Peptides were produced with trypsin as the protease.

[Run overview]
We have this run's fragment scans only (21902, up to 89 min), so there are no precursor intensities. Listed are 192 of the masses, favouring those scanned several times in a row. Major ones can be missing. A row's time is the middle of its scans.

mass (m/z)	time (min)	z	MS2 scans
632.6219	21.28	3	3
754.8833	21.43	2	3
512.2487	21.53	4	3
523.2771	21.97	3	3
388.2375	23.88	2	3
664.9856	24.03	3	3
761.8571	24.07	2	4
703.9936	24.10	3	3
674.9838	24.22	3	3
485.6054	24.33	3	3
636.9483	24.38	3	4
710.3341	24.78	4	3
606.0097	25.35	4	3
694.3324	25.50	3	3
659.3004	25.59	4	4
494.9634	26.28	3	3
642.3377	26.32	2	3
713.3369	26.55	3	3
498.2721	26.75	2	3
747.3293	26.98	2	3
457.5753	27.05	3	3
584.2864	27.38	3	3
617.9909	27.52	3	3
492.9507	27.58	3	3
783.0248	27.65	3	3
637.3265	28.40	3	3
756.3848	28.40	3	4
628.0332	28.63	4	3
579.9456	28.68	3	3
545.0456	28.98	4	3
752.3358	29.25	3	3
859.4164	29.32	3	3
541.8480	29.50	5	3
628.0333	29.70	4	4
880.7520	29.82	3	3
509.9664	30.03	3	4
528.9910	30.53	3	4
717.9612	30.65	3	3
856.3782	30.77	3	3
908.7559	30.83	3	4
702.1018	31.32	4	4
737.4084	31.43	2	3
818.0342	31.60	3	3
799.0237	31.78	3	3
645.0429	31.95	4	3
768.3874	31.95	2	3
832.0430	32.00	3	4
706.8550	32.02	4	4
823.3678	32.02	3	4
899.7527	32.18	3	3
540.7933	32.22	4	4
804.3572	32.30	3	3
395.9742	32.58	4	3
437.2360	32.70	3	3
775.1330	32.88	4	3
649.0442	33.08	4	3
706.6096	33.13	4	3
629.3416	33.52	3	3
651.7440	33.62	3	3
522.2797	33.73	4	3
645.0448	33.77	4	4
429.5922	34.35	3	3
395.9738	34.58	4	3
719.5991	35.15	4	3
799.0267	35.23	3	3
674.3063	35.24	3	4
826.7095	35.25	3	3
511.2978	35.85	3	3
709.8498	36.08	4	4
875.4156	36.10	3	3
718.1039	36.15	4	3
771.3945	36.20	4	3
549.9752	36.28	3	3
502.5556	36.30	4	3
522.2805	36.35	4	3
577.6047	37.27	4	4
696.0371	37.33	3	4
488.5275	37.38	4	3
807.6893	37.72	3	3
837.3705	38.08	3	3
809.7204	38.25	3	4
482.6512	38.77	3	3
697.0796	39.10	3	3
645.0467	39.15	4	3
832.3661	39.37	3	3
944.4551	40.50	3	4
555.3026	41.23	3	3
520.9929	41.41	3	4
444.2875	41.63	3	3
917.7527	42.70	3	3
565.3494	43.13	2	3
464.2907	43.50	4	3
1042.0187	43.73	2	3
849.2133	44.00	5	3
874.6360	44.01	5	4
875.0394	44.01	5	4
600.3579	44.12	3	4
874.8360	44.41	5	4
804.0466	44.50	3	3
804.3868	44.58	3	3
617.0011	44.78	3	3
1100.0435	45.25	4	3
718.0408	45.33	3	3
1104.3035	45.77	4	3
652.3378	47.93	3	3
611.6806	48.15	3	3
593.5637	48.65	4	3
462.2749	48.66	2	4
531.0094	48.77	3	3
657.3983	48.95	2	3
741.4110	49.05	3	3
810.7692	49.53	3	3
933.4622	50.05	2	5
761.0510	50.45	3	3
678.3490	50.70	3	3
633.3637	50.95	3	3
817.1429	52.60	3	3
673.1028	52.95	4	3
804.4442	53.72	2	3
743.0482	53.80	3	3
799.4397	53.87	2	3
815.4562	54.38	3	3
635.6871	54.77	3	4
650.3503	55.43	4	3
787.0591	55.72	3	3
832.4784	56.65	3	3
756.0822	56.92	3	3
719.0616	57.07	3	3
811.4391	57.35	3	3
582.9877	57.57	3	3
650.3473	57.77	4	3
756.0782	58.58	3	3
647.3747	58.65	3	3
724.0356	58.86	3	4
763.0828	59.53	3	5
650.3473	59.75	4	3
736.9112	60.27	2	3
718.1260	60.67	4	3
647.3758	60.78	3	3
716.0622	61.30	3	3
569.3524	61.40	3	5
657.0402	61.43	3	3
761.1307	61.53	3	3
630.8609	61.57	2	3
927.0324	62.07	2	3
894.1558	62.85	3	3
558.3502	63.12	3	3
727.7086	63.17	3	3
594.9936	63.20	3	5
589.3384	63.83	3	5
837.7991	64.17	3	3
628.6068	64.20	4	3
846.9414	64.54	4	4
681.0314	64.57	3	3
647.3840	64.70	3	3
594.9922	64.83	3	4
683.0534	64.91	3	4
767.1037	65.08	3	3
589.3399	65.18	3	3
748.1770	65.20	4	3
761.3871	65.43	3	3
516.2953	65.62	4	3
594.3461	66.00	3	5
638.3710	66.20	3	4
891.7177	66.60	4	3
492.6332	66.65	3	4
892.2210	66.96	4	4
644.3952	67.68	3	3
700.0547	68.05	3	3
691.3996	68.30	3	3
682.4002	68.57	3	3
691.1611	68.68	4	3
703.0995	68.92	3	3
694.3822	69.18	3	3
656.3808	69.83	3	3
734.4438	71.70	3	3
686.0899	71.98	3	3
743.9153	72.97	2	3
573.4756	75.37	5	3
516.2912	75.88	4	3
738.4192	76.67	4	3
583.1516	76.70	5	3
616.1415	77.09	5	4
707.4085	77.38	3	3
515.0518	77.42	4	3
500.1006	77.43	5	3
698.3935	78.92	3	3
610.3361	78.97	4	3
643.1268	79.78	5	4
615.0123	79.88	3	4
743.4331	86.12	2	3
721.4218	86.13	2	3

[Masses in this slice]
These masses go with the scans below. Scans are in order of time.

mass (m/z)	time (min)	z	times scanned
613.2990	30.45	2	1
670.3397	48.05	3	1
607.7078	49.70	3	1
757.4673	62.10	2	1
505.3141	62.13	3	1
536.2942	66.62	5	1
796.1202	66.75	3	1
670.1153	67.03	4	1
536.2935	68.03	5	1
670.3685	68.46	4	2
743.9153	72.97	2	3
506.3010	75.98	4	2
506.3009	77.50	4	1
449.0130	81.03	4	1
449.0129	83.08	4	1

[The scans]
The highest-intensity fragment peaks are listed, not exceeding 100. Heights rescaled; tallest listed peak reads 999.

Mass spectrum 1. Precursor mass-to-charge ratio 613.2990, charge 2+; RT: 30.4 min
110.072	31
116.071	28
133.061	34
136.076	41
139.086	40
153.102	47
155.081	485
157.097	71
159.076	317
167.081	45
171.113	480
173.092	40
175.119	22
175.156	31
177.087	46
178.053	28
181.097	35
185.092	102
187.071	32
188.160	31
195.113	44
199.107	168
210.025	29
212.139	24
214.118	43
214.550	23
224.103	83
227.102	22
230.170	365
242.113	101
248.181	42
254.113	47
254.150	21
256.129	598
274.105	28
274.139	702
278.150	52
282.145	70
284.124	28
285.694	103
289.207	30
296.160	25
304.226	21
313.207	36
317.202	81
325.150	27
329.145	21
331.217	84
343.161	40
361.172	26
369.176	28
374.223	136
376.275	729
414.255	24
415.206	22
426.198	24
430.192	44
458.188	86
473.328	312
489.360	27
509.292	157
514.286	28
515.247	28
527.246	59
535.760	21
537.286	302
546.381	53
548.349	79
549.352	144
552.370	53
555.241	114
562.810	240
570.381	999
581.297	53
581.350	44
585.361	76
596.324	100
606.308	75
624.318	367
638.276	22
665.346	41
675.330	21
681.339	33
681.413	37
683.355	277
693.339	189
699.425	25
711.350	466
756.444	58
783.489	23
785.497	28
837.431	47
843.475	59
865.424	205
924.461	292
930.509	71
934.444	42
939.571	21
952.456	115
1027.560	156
Potential peptides:
  (+229.16)-SGYSSPGSPGT (almost certain)
Peak labels:
y2	177.087
y3	274.139
y4	361.172
y6	515.247
b1	317.202
b2	374.223
b3	537.286
b4	624.318
b5	711.350
b7	865.424
b8	952.456
y2-H2O	159.076
y3-H2O	256.129
y4-H2O	343.161
b4-H2O	606.308
b5-H2O	693.339
b8-H2O	934.444
a1	289.207
a3	509.292
a4	596.324
a5	683.355
a7	837.431
a8	924.461
internal SPG-H2O	224.103
internal SPG	242.113
internal SSPG	329.145
Imm-Y	136.076
cleaved tag	230.170

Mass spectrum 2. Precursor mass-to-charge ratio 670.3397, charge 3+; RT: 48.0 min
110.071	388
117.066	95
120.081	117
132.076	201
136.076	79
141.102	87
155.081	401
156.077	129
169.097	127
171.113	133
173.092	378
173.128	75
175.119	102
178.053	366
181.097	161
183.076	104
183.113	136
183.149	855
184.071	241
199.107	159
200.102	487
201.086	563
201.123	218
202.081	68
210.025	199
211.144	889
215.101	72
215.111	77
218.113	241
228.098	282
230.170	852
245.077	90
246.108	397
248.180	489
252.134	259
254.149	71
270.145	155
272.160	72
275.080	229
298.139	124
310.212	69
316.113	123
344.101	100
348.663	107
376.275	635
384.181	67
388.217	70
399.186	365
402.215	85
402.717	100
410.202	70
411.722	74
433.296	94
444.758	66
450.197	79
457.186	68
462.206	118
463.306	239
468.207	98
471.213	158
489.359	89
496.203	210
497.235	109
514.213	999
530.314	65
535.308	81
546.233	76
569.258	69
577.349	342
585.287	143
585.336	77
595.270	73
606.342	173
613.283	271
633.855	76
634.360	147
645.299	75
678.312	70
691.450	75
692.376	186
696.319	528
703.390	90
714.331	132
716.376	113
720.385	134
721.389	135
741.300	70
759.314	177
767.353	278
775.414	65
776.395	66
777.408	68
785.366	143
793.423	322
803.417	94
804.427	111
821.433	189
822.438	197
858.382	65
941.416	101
Potential peptides:
  NC(+57.02)SLAVLNSGSLTDNSK(+229.16) (highly likely)
Peak labels:
y1	376.275
y2	463.306
y3	577.349
y4	692.376
y5	793.423
b2	275.080
b5	546.233
b6	645.299
y5-H2O	775.414
y5-NH3	776.395
b3-H2O	344.101
b4-H2O	457.186
cleaved tag	230.170

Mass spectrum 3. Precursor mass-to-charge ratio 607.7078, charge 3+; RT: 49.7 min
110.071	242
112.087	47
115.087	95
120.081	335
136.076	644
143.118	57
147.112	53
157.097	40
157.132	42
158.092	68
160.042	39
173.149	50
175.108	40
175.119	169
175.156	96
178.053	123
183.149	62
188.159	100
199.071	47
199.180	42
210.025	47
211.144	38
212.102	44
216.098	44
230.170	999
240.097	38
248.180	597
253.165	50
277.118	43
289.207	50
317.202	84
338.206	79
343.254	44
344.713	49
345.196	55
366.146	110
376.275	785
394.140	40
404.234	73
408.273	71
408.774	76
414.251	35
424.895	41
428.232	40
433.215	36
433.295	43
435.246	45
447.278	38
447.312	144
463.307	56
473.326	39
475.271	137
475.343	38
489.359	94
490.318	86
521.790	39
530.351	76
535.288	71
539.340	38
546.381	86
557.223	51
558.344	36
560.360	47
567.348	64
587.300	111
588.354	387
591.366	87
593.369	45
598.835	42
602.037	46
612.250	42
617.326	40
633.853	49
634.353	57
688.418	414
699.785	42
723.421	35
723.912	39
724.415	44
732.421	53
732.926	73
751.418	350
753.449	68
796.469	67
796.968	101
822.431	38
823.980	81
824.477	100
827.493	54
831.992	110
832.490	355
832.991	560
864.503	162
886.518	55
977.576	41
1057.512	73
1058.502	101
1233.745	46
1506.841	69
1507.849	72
Potential peptides:
  (+229.16)-SSAIYLLRPTNK(+229.16) (almost certain)
Peak labels:
y1	376.275
y2	490.318
y3	591.366
y4	688.418
y4^2	344.713
y8	1233.745
b1	317.202
b2	404.234
b3	475.271
b4	588.354
b5	751.418
b6	864.503
b8^2	567.348
b11^2	723.421
y5-NH3	827.493
y5-NH3^2	414.251
b8-H2O^2	558.344
a1	289.207
a3	447.278
a4	560.360
Imm-R-NH3	112.087
Imm-Y	136.076
cleaved tag	230.170

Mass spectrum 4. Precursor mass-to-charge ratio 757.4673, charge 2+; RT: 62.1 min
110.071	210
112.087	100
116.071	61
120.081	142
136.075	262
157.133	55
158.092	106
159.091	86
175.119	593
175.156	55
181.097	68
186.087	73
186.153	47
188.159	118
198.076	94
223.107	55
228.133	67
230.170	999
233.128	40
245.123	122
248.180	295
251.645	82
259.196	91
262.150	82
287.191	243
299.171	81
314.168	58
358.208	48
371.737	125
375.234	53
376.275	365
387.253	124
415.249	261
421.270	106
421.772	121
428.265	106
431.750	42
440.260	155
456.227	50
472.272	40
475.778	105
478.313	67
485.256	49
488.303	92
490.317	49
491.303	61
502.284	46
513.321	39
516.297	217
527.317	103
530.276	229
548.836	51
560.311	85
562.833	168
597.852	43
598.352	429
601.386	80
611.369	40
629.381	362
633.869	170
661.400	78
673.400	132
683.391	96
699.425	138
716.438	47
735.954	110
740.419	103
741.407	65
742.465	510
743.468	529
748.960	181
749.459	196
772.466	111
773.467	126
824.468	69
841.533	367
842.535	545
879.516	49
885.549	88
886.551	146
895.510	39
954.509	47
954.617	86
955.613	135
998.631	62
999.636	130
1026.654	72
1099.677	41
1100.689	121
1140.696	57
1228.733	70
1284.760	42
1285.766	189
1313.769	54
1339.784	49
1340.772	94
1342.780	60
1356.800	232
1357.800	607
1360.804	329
Potential peptides:
  (+229.16)-GQTLLVIANLSR (almost certain)
Peak labels:
y1	175.119
y2	262.150
y3	375.234
y5	560.311
y6	673.400
y7	772.466
y8	885.549
y9	998.631
y10	1099.677
b1	287.191
b2	415.249
b3	516.297
b4	629.381
b5	742.465
b6	841.533
b7	954.617
y1-NH3	158.092
y2-NH3	245.123
y3-NH3	358.208
y9-NH3^2	491.303
b4-H2O	611.369
a1	259.196
a2	387.253
a3	488.303
a4	601.386
internal IAN	299.171
Imm-R-NH3	112.087
cleaved tag	230.170

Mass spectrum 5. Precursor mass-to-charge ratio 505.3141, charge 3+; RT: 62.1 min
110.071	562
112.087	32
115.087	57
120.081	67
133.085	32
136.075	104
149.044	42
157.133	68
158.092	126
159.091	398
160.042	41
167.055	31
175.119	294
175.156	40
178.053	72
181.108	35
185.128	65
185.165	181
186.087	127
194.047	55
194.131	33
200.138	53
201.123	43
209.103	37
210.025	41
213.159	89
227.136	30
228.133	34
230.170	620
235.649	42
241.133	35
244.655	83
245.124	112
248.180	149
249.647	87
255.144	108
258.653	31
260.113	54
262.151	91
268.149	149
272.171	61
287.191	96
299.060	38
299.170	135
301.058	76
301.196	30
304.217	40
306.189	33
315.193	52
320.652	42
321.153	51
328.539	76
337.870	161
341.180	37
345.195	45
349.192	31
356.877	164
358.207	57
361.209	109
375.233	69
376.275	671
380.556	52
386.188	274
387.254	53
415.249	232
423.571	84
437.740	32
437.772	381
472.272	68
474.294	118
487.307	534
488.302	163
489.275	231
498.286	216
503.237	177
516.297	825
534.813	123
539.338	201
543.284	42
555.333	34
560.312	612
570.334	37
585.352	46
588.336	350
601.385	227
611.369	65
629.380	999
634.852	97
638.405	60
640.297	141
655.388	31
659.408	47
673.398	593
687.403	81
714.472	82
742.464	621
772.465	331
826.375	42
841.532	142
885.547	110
Same neutral mass as scan 4, in a different charge state and at about the same time. Recurring here: scan 4's b6, y1, y2, y3, y5, y6, y7 and y8.
Potential peptides:
  (+229.16)-GQTLLVIANLSR (almost certain)
Peak labels:
y1	175.119
y2	262.151
y3	375.233
y4	489.275
y5	560.312
y6	673.398
y7	772.465
y8	885.547
b1	287.191
b2	415.249
b3	516.297
b4	629.380
b5	742.464
b6	841.532
y1-NH3	158.092
y2-NH3	245.124
y3-NH3	358.207
y5-NH3	543.284
y6-H2O	655.388
b3-H2O	498.286
b4-H2O	611.369
a2	387.254
a3	488.302
a4	601.385
a5	714.472
internal IA-CO	157.133
internal IA	185.128
internal LV-CO	185.165
internal AN	186.087
internal NL-CO	200.138
internal LS	201.123
internal LV	213.159
internal NL	228.133
internal IAN	299.170
Imm-R-NH3	112.087
cleaved tag	230.170
Probably co-isolated: (+229.16)-MLNVWHAC(+57.02)PR, 3+, precursor 504.93. Ions: y2 272.171, b2 474.294, y4 503.237, b3 588.336, y5 640.297, b4 687.403, y6 826.375

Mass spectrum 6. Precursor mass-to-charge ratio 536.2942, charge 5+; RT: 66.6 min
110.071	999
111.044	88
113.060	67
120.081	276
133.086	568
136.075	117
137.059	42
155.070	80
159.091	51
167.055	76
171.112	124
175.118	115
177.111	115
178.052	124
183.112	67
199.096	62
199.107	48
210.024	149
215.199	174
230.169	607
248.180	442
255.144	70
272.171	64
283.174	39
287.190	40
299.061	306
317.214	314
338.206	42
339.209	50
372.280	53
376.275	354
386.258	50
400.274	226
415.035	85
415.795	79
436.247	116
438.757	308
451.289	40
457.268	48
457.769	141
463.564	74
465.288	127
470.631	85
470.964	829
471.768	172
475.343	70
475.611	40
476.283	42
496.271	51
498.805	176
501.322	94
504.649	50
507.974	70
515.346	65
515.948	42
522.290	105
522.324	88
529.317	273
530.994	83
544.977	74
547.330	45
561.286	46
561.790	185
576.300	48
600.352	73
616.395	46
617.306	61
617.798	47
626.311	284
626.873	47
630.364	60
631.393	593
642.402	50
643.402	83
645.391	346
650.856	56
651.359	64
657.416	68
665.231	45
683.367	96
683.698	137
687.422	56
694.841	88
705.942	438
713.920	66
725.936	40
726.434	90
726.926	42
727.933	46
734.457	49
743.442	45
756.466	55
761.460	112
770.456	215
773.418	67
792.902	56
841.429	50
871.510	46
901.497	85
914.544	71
Potential peptides:
  (+229.16)-GLETPLRPPVHEMDNETRK(+229.16) (almost certain)
Peak labels:
y1	376.275
y3^2	317.214
y5^2	438.757
y6^2	496.271
y7^2	561.790
y8^2	626.311
y9^2	694.841
y9^3	463.564
y11^2	792.902
y12^2	841.429
y12^3	561.286
y15^3	683.367
b1	287.190
b2	400.274
b3	529.317
b4	630.364
b7^2	498.805
b8^2	547.330
b10^2	645.391
b11^2	713.920
b11^3	476.283
y2-NH3	515.346
y3-NH3	616.395
y8-H2O^2	617.306
y8-NH3^2	617.798
a2	372.280
a3	501.322
Imm-H	110.071
cleaved tag	230.169
y15^3 13C	683.698

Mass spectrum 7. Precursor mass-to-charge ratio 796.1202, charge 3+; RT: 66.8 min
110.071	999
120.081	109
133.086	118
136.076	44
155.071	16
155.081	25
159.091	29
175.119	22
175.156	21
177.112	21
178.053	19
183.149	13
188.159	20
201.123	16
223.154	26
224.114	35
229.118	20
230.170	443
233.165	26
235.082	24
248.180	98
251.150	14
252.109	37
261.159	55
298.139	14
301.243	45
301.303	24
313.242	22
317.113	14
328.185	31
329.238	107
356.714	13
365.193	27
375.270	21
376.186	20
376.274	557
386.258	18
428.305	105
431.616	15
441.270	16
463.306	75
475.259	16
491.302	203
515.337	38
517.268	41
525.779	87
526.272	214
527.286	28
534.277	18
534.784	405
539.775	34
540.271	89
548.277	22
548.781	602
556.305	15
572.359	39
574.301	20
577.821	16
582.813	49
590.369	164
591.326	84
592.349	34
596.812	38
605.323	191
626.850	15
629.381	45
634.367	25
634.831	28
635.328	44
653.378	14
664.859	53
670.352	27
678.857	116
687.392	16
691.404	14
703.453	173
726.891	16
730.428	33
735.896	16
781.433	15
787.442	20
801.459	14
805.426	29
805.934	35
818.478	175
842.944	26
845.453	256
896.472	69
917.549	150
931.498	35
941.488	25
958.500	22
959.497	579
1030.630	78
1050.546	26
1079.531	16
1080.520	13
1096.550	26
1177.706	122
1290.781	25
Potential peptides:
  (+229.16)-VVSGGTDNHLFLVDLVDK(+229.16) (almost certain)
Peak labels:
y1	376.274
y2	491.302
y3	590.369
y4	703.453
y5	818.478
y6	917.549
y7	1030.630
y8	1177.706
y9	1290.781
b1	329.238
b2	428.305
b3	515.337
b4	572.359
b5	629.381
b6	730.428
b7	845.453
b8	959.497
b9	1096.550
b9^2	548.781
b10^2	605.323
b11^2	678.857
y5-NH3	801.459
b8-H2O	941.488
b9-NH3	1079.531
b9-H2O^2	539.775
b9-NH3^2	540.271
b10-NH3^2	596.812
b12-NH3^2	726.891
a1	301.243
a8	931.498
internal DL-CO	201.123
internal HL-CO	223.154
internal NH-CO	224.114
internal DL	229.118
internal LF-CO	233.165
internal HL	251.150
internal NH	252.109
internal LF	261.159
internal LVD	328.185
internal NHL	365.193
internal LVDL	441.270
Imm-H	110.071
Imm-F	120.081
cleaved tag	230.170

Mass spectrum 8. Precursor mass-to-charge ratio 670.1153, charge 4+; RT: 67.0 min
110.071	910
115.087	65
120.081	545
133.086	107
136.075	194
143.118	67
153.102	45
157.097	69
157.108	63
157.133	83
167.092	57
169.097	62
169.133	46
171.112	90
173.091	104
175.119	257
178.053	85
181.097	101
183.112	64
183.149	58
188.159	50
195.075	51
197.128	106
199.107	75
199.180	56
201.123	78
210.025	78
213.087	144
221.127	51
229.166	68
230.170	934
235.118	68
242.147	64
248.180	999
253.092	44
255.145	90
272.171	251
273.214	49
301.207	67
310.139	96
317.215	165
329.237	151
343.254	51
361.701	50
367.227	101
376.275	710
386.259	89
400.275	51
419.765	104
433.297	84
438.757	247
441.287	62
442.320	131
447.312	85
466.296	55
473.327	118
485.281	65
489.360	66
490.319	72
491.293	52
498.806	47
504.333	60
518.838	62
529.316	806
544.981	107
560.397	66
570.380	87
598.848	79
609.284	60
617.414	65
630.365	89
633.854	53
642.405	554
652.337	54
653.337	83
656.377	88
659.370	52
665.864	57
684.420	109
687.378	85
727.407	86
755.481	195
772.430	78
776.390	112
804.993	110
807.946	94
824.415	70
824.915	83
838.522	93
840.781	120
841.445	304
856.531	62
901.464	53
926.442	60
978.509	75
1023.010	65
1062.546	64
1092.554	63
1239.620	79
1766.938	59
Same neutral mass as scan 6, in a different charge state and at about the same time. The peaks in common include scan 6's b2, b3, b4, b7^2, y1, y3^2 and y5^2.
Potential peptides:
  (+229.16)-GLETPLRPPVHEMDNETRK(+229.16) (highly likely)
Peak labels:
y1	376.275
y3^2	317.215
y5^2	438.757
b2	400.275
b3	529.316
b4	630.365
b7^2	498.806
b16^2	1023.010
precursor-NH3^4	665.864
Imm-H	110.071
cleaved tag	230.170

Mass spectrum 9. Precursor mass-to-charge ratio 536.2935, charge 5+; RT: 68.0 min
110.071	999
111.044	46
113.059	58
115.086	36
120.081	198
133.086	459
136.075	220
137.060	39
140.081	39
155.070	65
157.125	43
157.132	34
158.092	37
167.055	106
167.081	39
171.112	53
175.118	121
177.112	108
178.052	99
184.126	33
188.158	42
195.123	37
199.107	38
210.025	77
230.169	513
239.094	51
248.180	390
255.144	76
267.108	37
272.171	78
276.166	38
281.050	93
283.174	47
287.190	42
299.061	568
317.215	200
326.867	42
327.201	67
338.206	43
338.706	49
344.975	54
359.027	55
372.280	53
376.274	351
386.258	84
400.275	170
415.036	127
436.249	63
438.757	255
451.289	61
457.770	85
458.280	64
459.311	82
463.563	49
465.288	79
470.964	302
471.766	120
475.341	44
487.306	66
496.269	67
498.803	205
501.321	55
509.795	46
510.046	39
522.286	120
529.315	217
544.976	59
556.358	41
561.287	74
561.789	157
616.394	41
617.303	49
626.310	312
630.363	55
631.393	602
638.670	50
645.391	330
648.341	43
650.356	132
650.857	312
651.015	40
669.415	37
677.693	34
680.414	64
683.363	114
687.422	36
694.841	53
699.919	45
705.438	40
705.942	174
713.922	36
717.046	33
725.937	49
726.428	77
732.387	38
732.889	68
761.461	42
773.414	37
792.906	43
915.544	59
Same neutral mass as scan 8, in a different charge state. The peaks in common include scan 8's b2, b3, b4, b7^2, y1, y3^2 and y5^2.
Potential peptides:
  (+229.16)-GLETPLRPPVHEMDNETRK(+229.16) (almost certain)
Peak labels:
y1	376.274
y3^2	317.215
y5^2	438.757
y6^2	496.269
y7^2	561.789
y8^2	626.310
y9^2	694.841
y9^3	463.563
y11^2	792.906
y12^3	561.287
y14^3	651.015
y15^3	683.363
y16^3	717.046
b1	287.190
b2	400.275
b3	529.315
b4	630.363
b7^2	498.803
b10^2	645.391
b11^2	713.922
y3-NH3	616.394
y8-H2O^2	617.303
a2	372.280
a3	501.321
Imm-H	110.071
cleaved tag	230.169

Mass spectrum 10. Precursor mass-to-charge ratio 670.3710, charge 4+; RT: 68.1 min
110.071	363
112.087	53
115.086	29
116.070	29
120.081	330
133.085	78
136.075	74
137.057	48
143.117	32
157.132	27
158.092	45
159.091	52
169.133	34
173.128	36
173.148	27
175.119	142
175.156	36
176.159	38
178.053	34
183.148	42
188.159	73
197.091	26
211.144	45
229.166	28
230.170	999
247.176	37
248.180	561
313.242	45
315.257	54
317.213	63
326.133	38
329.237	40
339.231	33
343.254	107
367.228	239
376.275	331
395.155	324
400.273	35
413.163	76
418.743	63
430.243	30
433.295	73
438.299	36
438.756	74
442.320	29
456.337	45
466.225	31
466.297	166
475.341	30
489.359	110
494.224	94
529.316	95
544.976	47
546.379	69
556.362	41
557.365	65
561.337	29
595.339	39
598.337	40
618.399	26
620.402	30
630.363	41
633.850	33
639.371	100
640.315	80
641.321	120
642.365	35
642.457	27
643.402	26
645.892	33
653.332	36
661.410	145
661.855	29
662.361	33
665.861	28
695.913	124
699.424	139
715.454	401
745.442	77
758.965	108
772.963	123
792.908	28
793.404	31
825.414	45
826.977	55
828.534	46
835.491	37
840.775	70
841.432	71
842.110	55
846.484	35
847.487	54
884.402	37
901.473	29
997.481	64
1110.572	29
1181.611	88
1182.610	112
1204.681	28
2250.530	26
Potential peptides:
  (+229.16)-GLETPLRPPVHEMDNETRK(+229.16) at M+1 (more likely than not)
Peak labels:
y1	376.275
y3^2	317.213
y5^2	438.756
y11^2	792.908
y12^2	841.432
b2	400.273
b3	529.316
b4	630.363
b14^2	901.473
y4-NH3	745.442
y5-NH3^2	430.243
precursor-NH3^4	665.861
Imm-H	110.071
Imm-R-NH3	112.087
cleaved tag	230.170
y11^2 13C	793.404

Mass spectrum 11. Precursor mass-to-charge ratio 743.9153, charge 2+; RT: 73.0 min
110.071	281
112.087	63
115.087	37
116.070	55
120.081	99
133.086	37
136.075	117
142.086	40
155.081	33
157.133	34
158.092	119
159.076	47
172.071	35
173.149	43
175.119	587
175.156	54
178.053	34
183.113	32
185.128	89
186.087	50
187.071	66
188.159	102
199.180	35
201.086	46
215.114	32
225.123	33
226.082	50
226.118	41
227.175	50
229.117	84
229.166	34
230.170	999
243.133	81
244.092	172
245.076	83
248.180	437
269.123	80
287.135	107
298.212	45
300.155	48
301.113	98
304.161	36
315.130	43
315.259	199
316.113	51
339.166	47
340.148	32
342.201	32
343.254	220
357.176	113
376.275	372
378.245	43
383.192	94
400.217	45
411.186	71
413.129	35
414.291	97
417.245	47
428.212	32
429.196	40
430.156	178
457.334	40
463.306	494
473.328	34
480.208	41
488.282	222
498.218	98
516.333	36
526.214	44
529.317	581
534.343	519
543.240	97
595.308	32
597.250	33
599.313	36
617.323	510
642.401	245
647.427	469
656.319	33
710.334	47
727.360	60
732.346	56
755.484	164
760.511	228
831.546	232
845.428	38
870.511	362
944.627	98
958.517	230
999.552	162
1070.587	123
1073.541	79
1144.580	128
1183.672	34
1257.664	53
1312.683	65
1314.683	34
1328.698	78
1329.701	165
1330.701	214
Potential peptides:
  (+229.16)-LADLLDEALER (highly likely)
Peak labels:
y1	175.119
y2	304.161
y3	417.245
y4	488.282
y5	617.323
y6	732.346
y7	845.428
y8	958.517
y9	1073.541
y10	1144.580
b1	343.254
b2	414.291
b3	529.317
b4	642.401
b5	755.484
b6	870.511
b7	999.552
b8	1070.587
b9	1183.672
y1-NH3	158.092
y2-NH3	287.135
y3-NH3	400.217
y5-H2O	599.313
a1	315.259
internal ADL	300.155
internal DEA	316.113
internal DLL	342.201
internal LDEA	429.196
Imm-R-NH3	112.087
cleaved tag	230.170

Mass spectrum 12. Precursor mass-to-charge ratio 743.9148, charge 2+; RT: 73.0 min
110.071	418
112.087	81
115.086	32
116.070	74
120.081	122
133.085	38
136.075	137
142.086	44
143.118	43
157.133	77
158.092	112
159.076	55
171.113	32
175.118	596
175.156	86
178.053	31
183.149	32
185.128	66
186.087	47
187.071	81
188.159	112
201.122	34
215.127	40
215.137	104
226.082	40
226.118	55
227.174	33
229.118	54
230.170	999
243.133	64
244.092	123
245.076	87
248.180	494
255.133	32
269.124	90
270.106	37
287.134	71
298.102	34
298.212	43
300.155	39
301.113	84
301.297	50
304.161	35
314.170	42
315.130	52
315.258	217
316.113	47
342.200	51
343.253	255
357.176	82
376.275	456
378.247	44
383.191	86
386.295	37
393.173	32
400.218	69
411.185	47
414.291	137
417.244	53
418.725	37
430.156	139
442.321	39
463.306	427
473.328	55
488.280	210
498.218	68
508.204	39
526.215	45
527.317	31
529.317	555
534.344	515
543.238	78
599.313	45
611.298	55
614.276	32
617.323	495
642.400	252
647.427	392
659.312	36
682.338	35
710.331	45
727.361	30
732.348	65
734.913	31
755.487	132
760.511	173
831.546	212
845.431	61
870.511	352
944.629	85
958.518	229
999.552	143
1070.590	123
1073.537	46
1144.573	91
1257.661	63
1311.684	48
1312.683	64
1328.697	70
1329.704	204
Same precursor as scan 11 and at about the same time. Shared peaks include that scan's y3, y4, y5, y6, y7, y8, y9 and y10.
Potential peptides:
  (+229.16)-LADLLDEALER (highly likely)
Peak labels:
y1	175.118
y2	304.161
y3	417.244
y4	488.280
y5	617.323
y6	732.348
y7	845.431
y8	958.518
y9	1073.537
y10	1144.573
b1	343.253
b2	414.291
b3	529.317
b4	642.400
b5	755.487
b6	870.511
b7	999.552
b8	1070.590
y1-NH3	158.092
y2-NH3	287.134
y3-NH3	400.218
y5-H2O	599.313
a1	315.258
a2	386.295
precursor-H2O^2	734.913
internal DEA-H2O	298.102
internal ADL	300.155
internal EAL	314.170
internal DEA	316.113
internal DLL	342.200
Imm-R-NH3	112.087
cleaved tag	230.170

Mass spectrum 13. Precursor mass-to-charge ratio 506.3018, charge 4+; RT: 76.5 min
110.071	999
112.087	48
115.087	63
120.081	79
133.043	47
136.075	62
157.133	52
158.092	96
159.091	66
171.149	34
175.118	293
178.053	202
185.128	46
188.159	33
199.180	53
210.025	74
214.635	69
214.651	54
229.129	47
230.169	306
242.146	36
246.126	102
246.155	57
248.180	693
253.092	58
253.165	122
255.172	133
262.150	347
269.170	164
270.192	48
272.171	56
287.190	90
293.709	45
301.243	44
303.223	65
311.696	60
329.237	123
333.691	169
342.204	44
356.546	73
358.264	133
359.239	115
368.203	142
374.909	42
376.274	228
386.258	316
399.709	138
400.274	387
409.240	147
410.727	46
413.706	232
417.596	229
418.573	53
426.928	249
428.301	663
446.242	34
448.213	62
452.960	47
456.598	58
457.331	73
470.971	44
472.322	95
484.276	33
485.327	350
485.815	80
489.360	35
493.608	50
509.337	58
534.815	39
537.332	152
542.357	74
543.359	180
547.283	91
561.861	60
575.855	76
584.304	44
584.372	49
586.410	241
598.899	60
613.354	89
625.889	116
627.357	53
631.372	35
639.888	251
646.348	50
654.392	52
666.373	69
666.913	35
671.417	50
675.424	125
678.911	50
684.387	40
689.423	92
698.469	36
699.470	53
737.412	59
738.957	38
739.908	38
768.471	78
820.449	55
Potential peptides:
  (+229.16)-VAHEC(+57.02)ILDIRPLK(+229.16) (almost certain)
Peak labels:
y1	376.274
y2	489.360
y3	586.410
y3^2	293.709
y5^2	428.301
y6^2	485.815
y7^2	542.357
y8^2	598.899
y9^2	678.911
b1	329.237
b2	400.274
b3	537.332
b3^2	269.170
b4	666.373
b4^2	333.691
b5^2	413.706
b8^2	584.304
y1-H2O	358.264
a1	301.243
a3	509.337
Imm-H	110.071
Imm-R-NH3	112.087
Imm-C(cam)	133.043
cleaved tag	230.169

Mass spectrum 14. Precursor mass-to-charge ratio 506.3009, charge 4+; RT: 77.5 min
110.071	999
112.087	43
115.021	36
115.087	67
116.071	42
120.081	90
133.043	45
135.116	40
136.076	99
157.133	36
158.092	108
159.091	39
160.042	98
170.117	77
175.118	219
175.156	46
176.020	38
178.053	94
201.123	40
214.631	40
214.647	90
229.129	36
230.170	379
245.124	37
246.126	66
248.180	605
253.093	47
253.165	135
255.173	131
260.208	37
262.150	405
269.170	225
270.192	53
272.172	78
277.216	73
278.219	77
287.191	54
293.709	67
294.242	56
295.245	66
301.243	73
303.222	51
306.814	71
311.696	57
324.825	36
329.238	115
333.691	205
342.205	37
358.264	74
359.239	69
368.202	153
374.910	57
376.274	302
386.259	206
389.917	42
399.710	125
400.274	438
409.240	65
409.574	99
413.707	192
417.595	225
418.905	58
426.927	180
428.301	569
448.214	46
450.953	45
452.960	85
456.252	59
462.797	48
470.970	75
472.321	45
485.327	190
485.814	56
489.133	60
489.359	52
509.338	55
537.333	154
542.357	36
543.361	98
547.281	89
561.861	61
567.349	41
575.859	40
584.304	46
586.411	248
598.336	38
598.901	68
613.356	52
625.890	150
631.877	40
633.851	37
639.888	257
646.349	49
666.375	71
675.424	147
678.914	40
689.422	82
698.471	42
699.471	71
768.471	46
Same precursor as scan 13. Recurring here: scan 13's y2, y3, y3^2, y5^2, y6^2, y7^2, y8^2 and y9^2.
Potential peptides:
  (+229.16)-VAHEC(+57.02)ILDIRPLK(+229.16) (highly likely)
Peak labels:
y1	376.274
y2	489.359
y3	586.411
y3^2	293.709
y5^2	428.301
y6^2	485.814
y7^2	542.357
y8^2	598.901
y9^2	678.914
b1	329.238
b2	400.274
b3	537.333
b3^2	269.170
b4	666.375
b4^2	333.691
b5^2	413.707
b8^2	584.304
y1-H2O	358.264
a1	301.243
a3	509.338
internal IR	270.192
Imm-H	110.071
Imm-R-NH3	112.087
Imm-C(cam)	133.043
cleaved tag	230.170

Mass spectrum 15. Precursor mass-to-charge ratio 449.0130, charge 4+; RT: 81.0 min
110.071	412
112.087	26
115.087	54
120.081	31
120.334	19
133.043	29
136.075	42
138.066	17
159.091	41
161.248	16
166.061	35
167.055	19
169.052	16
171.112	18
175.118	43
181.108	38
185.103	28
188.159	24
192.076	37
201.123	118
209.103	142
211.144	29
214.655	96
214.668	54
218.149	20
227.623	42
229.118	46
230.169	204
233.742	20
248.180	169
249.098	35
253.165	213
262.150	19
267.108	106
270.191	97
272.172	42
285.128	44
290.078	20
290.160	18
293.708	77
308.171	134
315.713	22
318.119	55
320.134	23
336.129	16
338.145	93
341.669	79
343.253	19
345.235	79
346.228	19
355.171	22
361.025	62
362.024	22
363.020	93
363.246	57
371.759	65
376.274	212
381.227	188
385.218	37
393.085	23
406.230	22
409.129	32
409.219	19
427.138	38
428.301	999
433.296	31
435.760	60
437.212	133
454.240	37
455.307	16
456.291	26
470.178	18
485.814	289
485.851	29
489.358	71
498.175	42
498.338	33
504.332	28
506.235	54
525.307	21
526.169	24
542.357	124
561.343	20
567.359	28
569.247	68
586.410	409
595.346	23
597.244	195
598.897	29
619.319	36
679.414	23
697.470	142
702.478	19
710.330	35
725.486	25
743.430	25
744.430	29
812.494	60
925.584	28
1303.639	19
Against scan 14, the neutral mass is about 229.15 Da lighter. Recurring here: that scan's y1, y2, y3, y3^2, y5^2, y6^2, y7^2 and y8^2. Moved by the same mass: that scan's b4 to 437.212.
Potential peptides:
  VAHEC(+57.02)ILDIRPLK(+229.16) (almost certain)
Peak labels:
y1	376.274
y2	489.358
y3	586.410
y3^2	293.708
y4^2	371.759
y5^2	428.301
y6^2	485.814
y7^2	542.357
y8^2	598.897
y10^2	743.430
b2	171.112
b3	308.171
b4	437.212
b5	597.244
b6	710.330
y4-NH3	725.486
y4-NH3^2	363.246
b3-H2O	290.160
a4	409.219
a5	569.247
internal AH-CO	181.108
internal LD-CO	201.123
internal AH	209.103
internal PL	211.144
internal LD	229.118
internal HE-H2O	249.098
internal HE	267.108
internal IR	270.191
internal EC(+57.02)	290.078
internal AHE-H2O	320.134
internal AHE	338.145
internal DIR	385.218
internal HEC(+57.02)-H2O	409.129
internal HEC(+57.02)	427.138
internal AHEC(+57.02)	498.175
Imm-H	110.071
Imm-R-NH3	112.087
Imm-C(cam)	133.043
cleaved tag	230.169

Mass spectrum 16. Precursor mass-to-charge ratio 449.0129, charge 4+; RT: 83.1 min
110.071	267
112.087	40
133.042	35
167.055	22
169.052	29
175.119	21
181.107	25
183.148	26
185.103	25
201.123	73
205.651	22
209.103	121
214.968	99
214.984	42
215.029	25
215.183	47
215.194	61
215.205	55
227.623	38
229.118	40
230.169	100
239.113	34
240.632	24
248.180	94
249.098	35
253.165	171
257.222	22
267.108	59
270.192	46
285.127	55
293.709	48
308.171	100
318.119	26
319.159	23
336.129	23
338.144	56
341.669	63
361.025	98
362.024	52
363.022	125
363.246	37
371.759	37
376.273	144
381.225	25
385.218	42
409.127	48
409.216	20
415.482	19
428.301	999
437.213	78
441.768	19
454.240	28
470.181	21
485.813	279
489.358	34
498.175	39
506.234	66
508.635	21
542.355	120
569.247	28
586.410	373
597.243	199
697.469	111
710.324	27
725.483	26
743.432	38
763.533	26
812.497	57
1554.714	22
Same precursor as scan 15, but 2 min later. Shared peaks include scan 15's y2, y3, y3^2, y4^2, y5^2, y6^2, y7^2 and y10^2.
Potential peptides:
  VAHEC(+57.02)ILDIRPLK(+229.16) (almost certain)
Peak labels:
y1	376.273
y2	489.358
y3	586.410
y3^2	293.709
y4^2	371.759
y5^2	428.301
y6^2	485.813
y7^2	542.355
y10^2	743.432
b3	308.171
b4	437.213
b5	597.243
b6	710.324
y4-NH3	725.483
y4-NH3^2	363.246
a4	409.216
a5	569.247
internal AH-CO	181.107
internal LD-CO	201.123
internal AH	209.103
internal LD	229.118
internal HE-CO	239.113
internal HE-H2O	249.098
internal HE	267.108
internal IR	270.192
internal AHE	338.144
internal DIR	385.218
internal AHEC(+57.02)	498.175
Imm-H	110.071
Imm-R-NH3	112.087
Imm-C(cam)	133.042
cleaved tag	230.169

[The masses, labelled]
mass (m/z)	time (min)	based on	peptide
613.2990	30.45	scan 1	(+229.16)-SGYSSPGSPGT
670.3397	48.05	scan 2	NC(+57.02)SLAVLNSGSLTDNSK(+229.16)
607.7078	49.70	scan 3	(+229.16)-SSAIYLLRPTNK(+229.16)
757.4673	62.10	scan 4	(+229.16)-GQTLLVIANLSR
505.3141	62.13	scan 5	(+229.16)-GQTLLVIANLSR
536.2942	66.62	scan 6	(+229.16)-GLETPLRPPVHEMDNETRK(+229.16)
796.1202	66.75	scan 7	(+229.16)-VVSGGTDNHLFLVDLVDK(+229.16)
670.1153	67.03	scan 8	(+229.16)-GLETPLRPPVHEMDNETRK(+229.16)
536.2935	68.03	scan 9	(+229.16)-GLETPLRPPVHEMDNETRK(+229.16)
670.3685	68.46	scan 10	(+229.16)-GLETPLRPPVHEMDNETRK(+229.16) at M+1 (uncertain)
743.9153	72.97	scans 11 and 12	(+229.16)-LADLLDEALER
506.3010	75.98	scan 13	(+229.16)-VAHEC(+57.02)ILDIRPLK(+229.16)
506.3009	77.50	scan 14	(+229.16)-VAHEC(+57.02)ILDIRPLK(+229.16)
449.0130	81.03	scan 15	VAHEC(+57.02)ILDIRPLK(+229.16)
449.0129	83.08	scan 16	VAHEC(+57.02)ILDIRPLK(+229.16)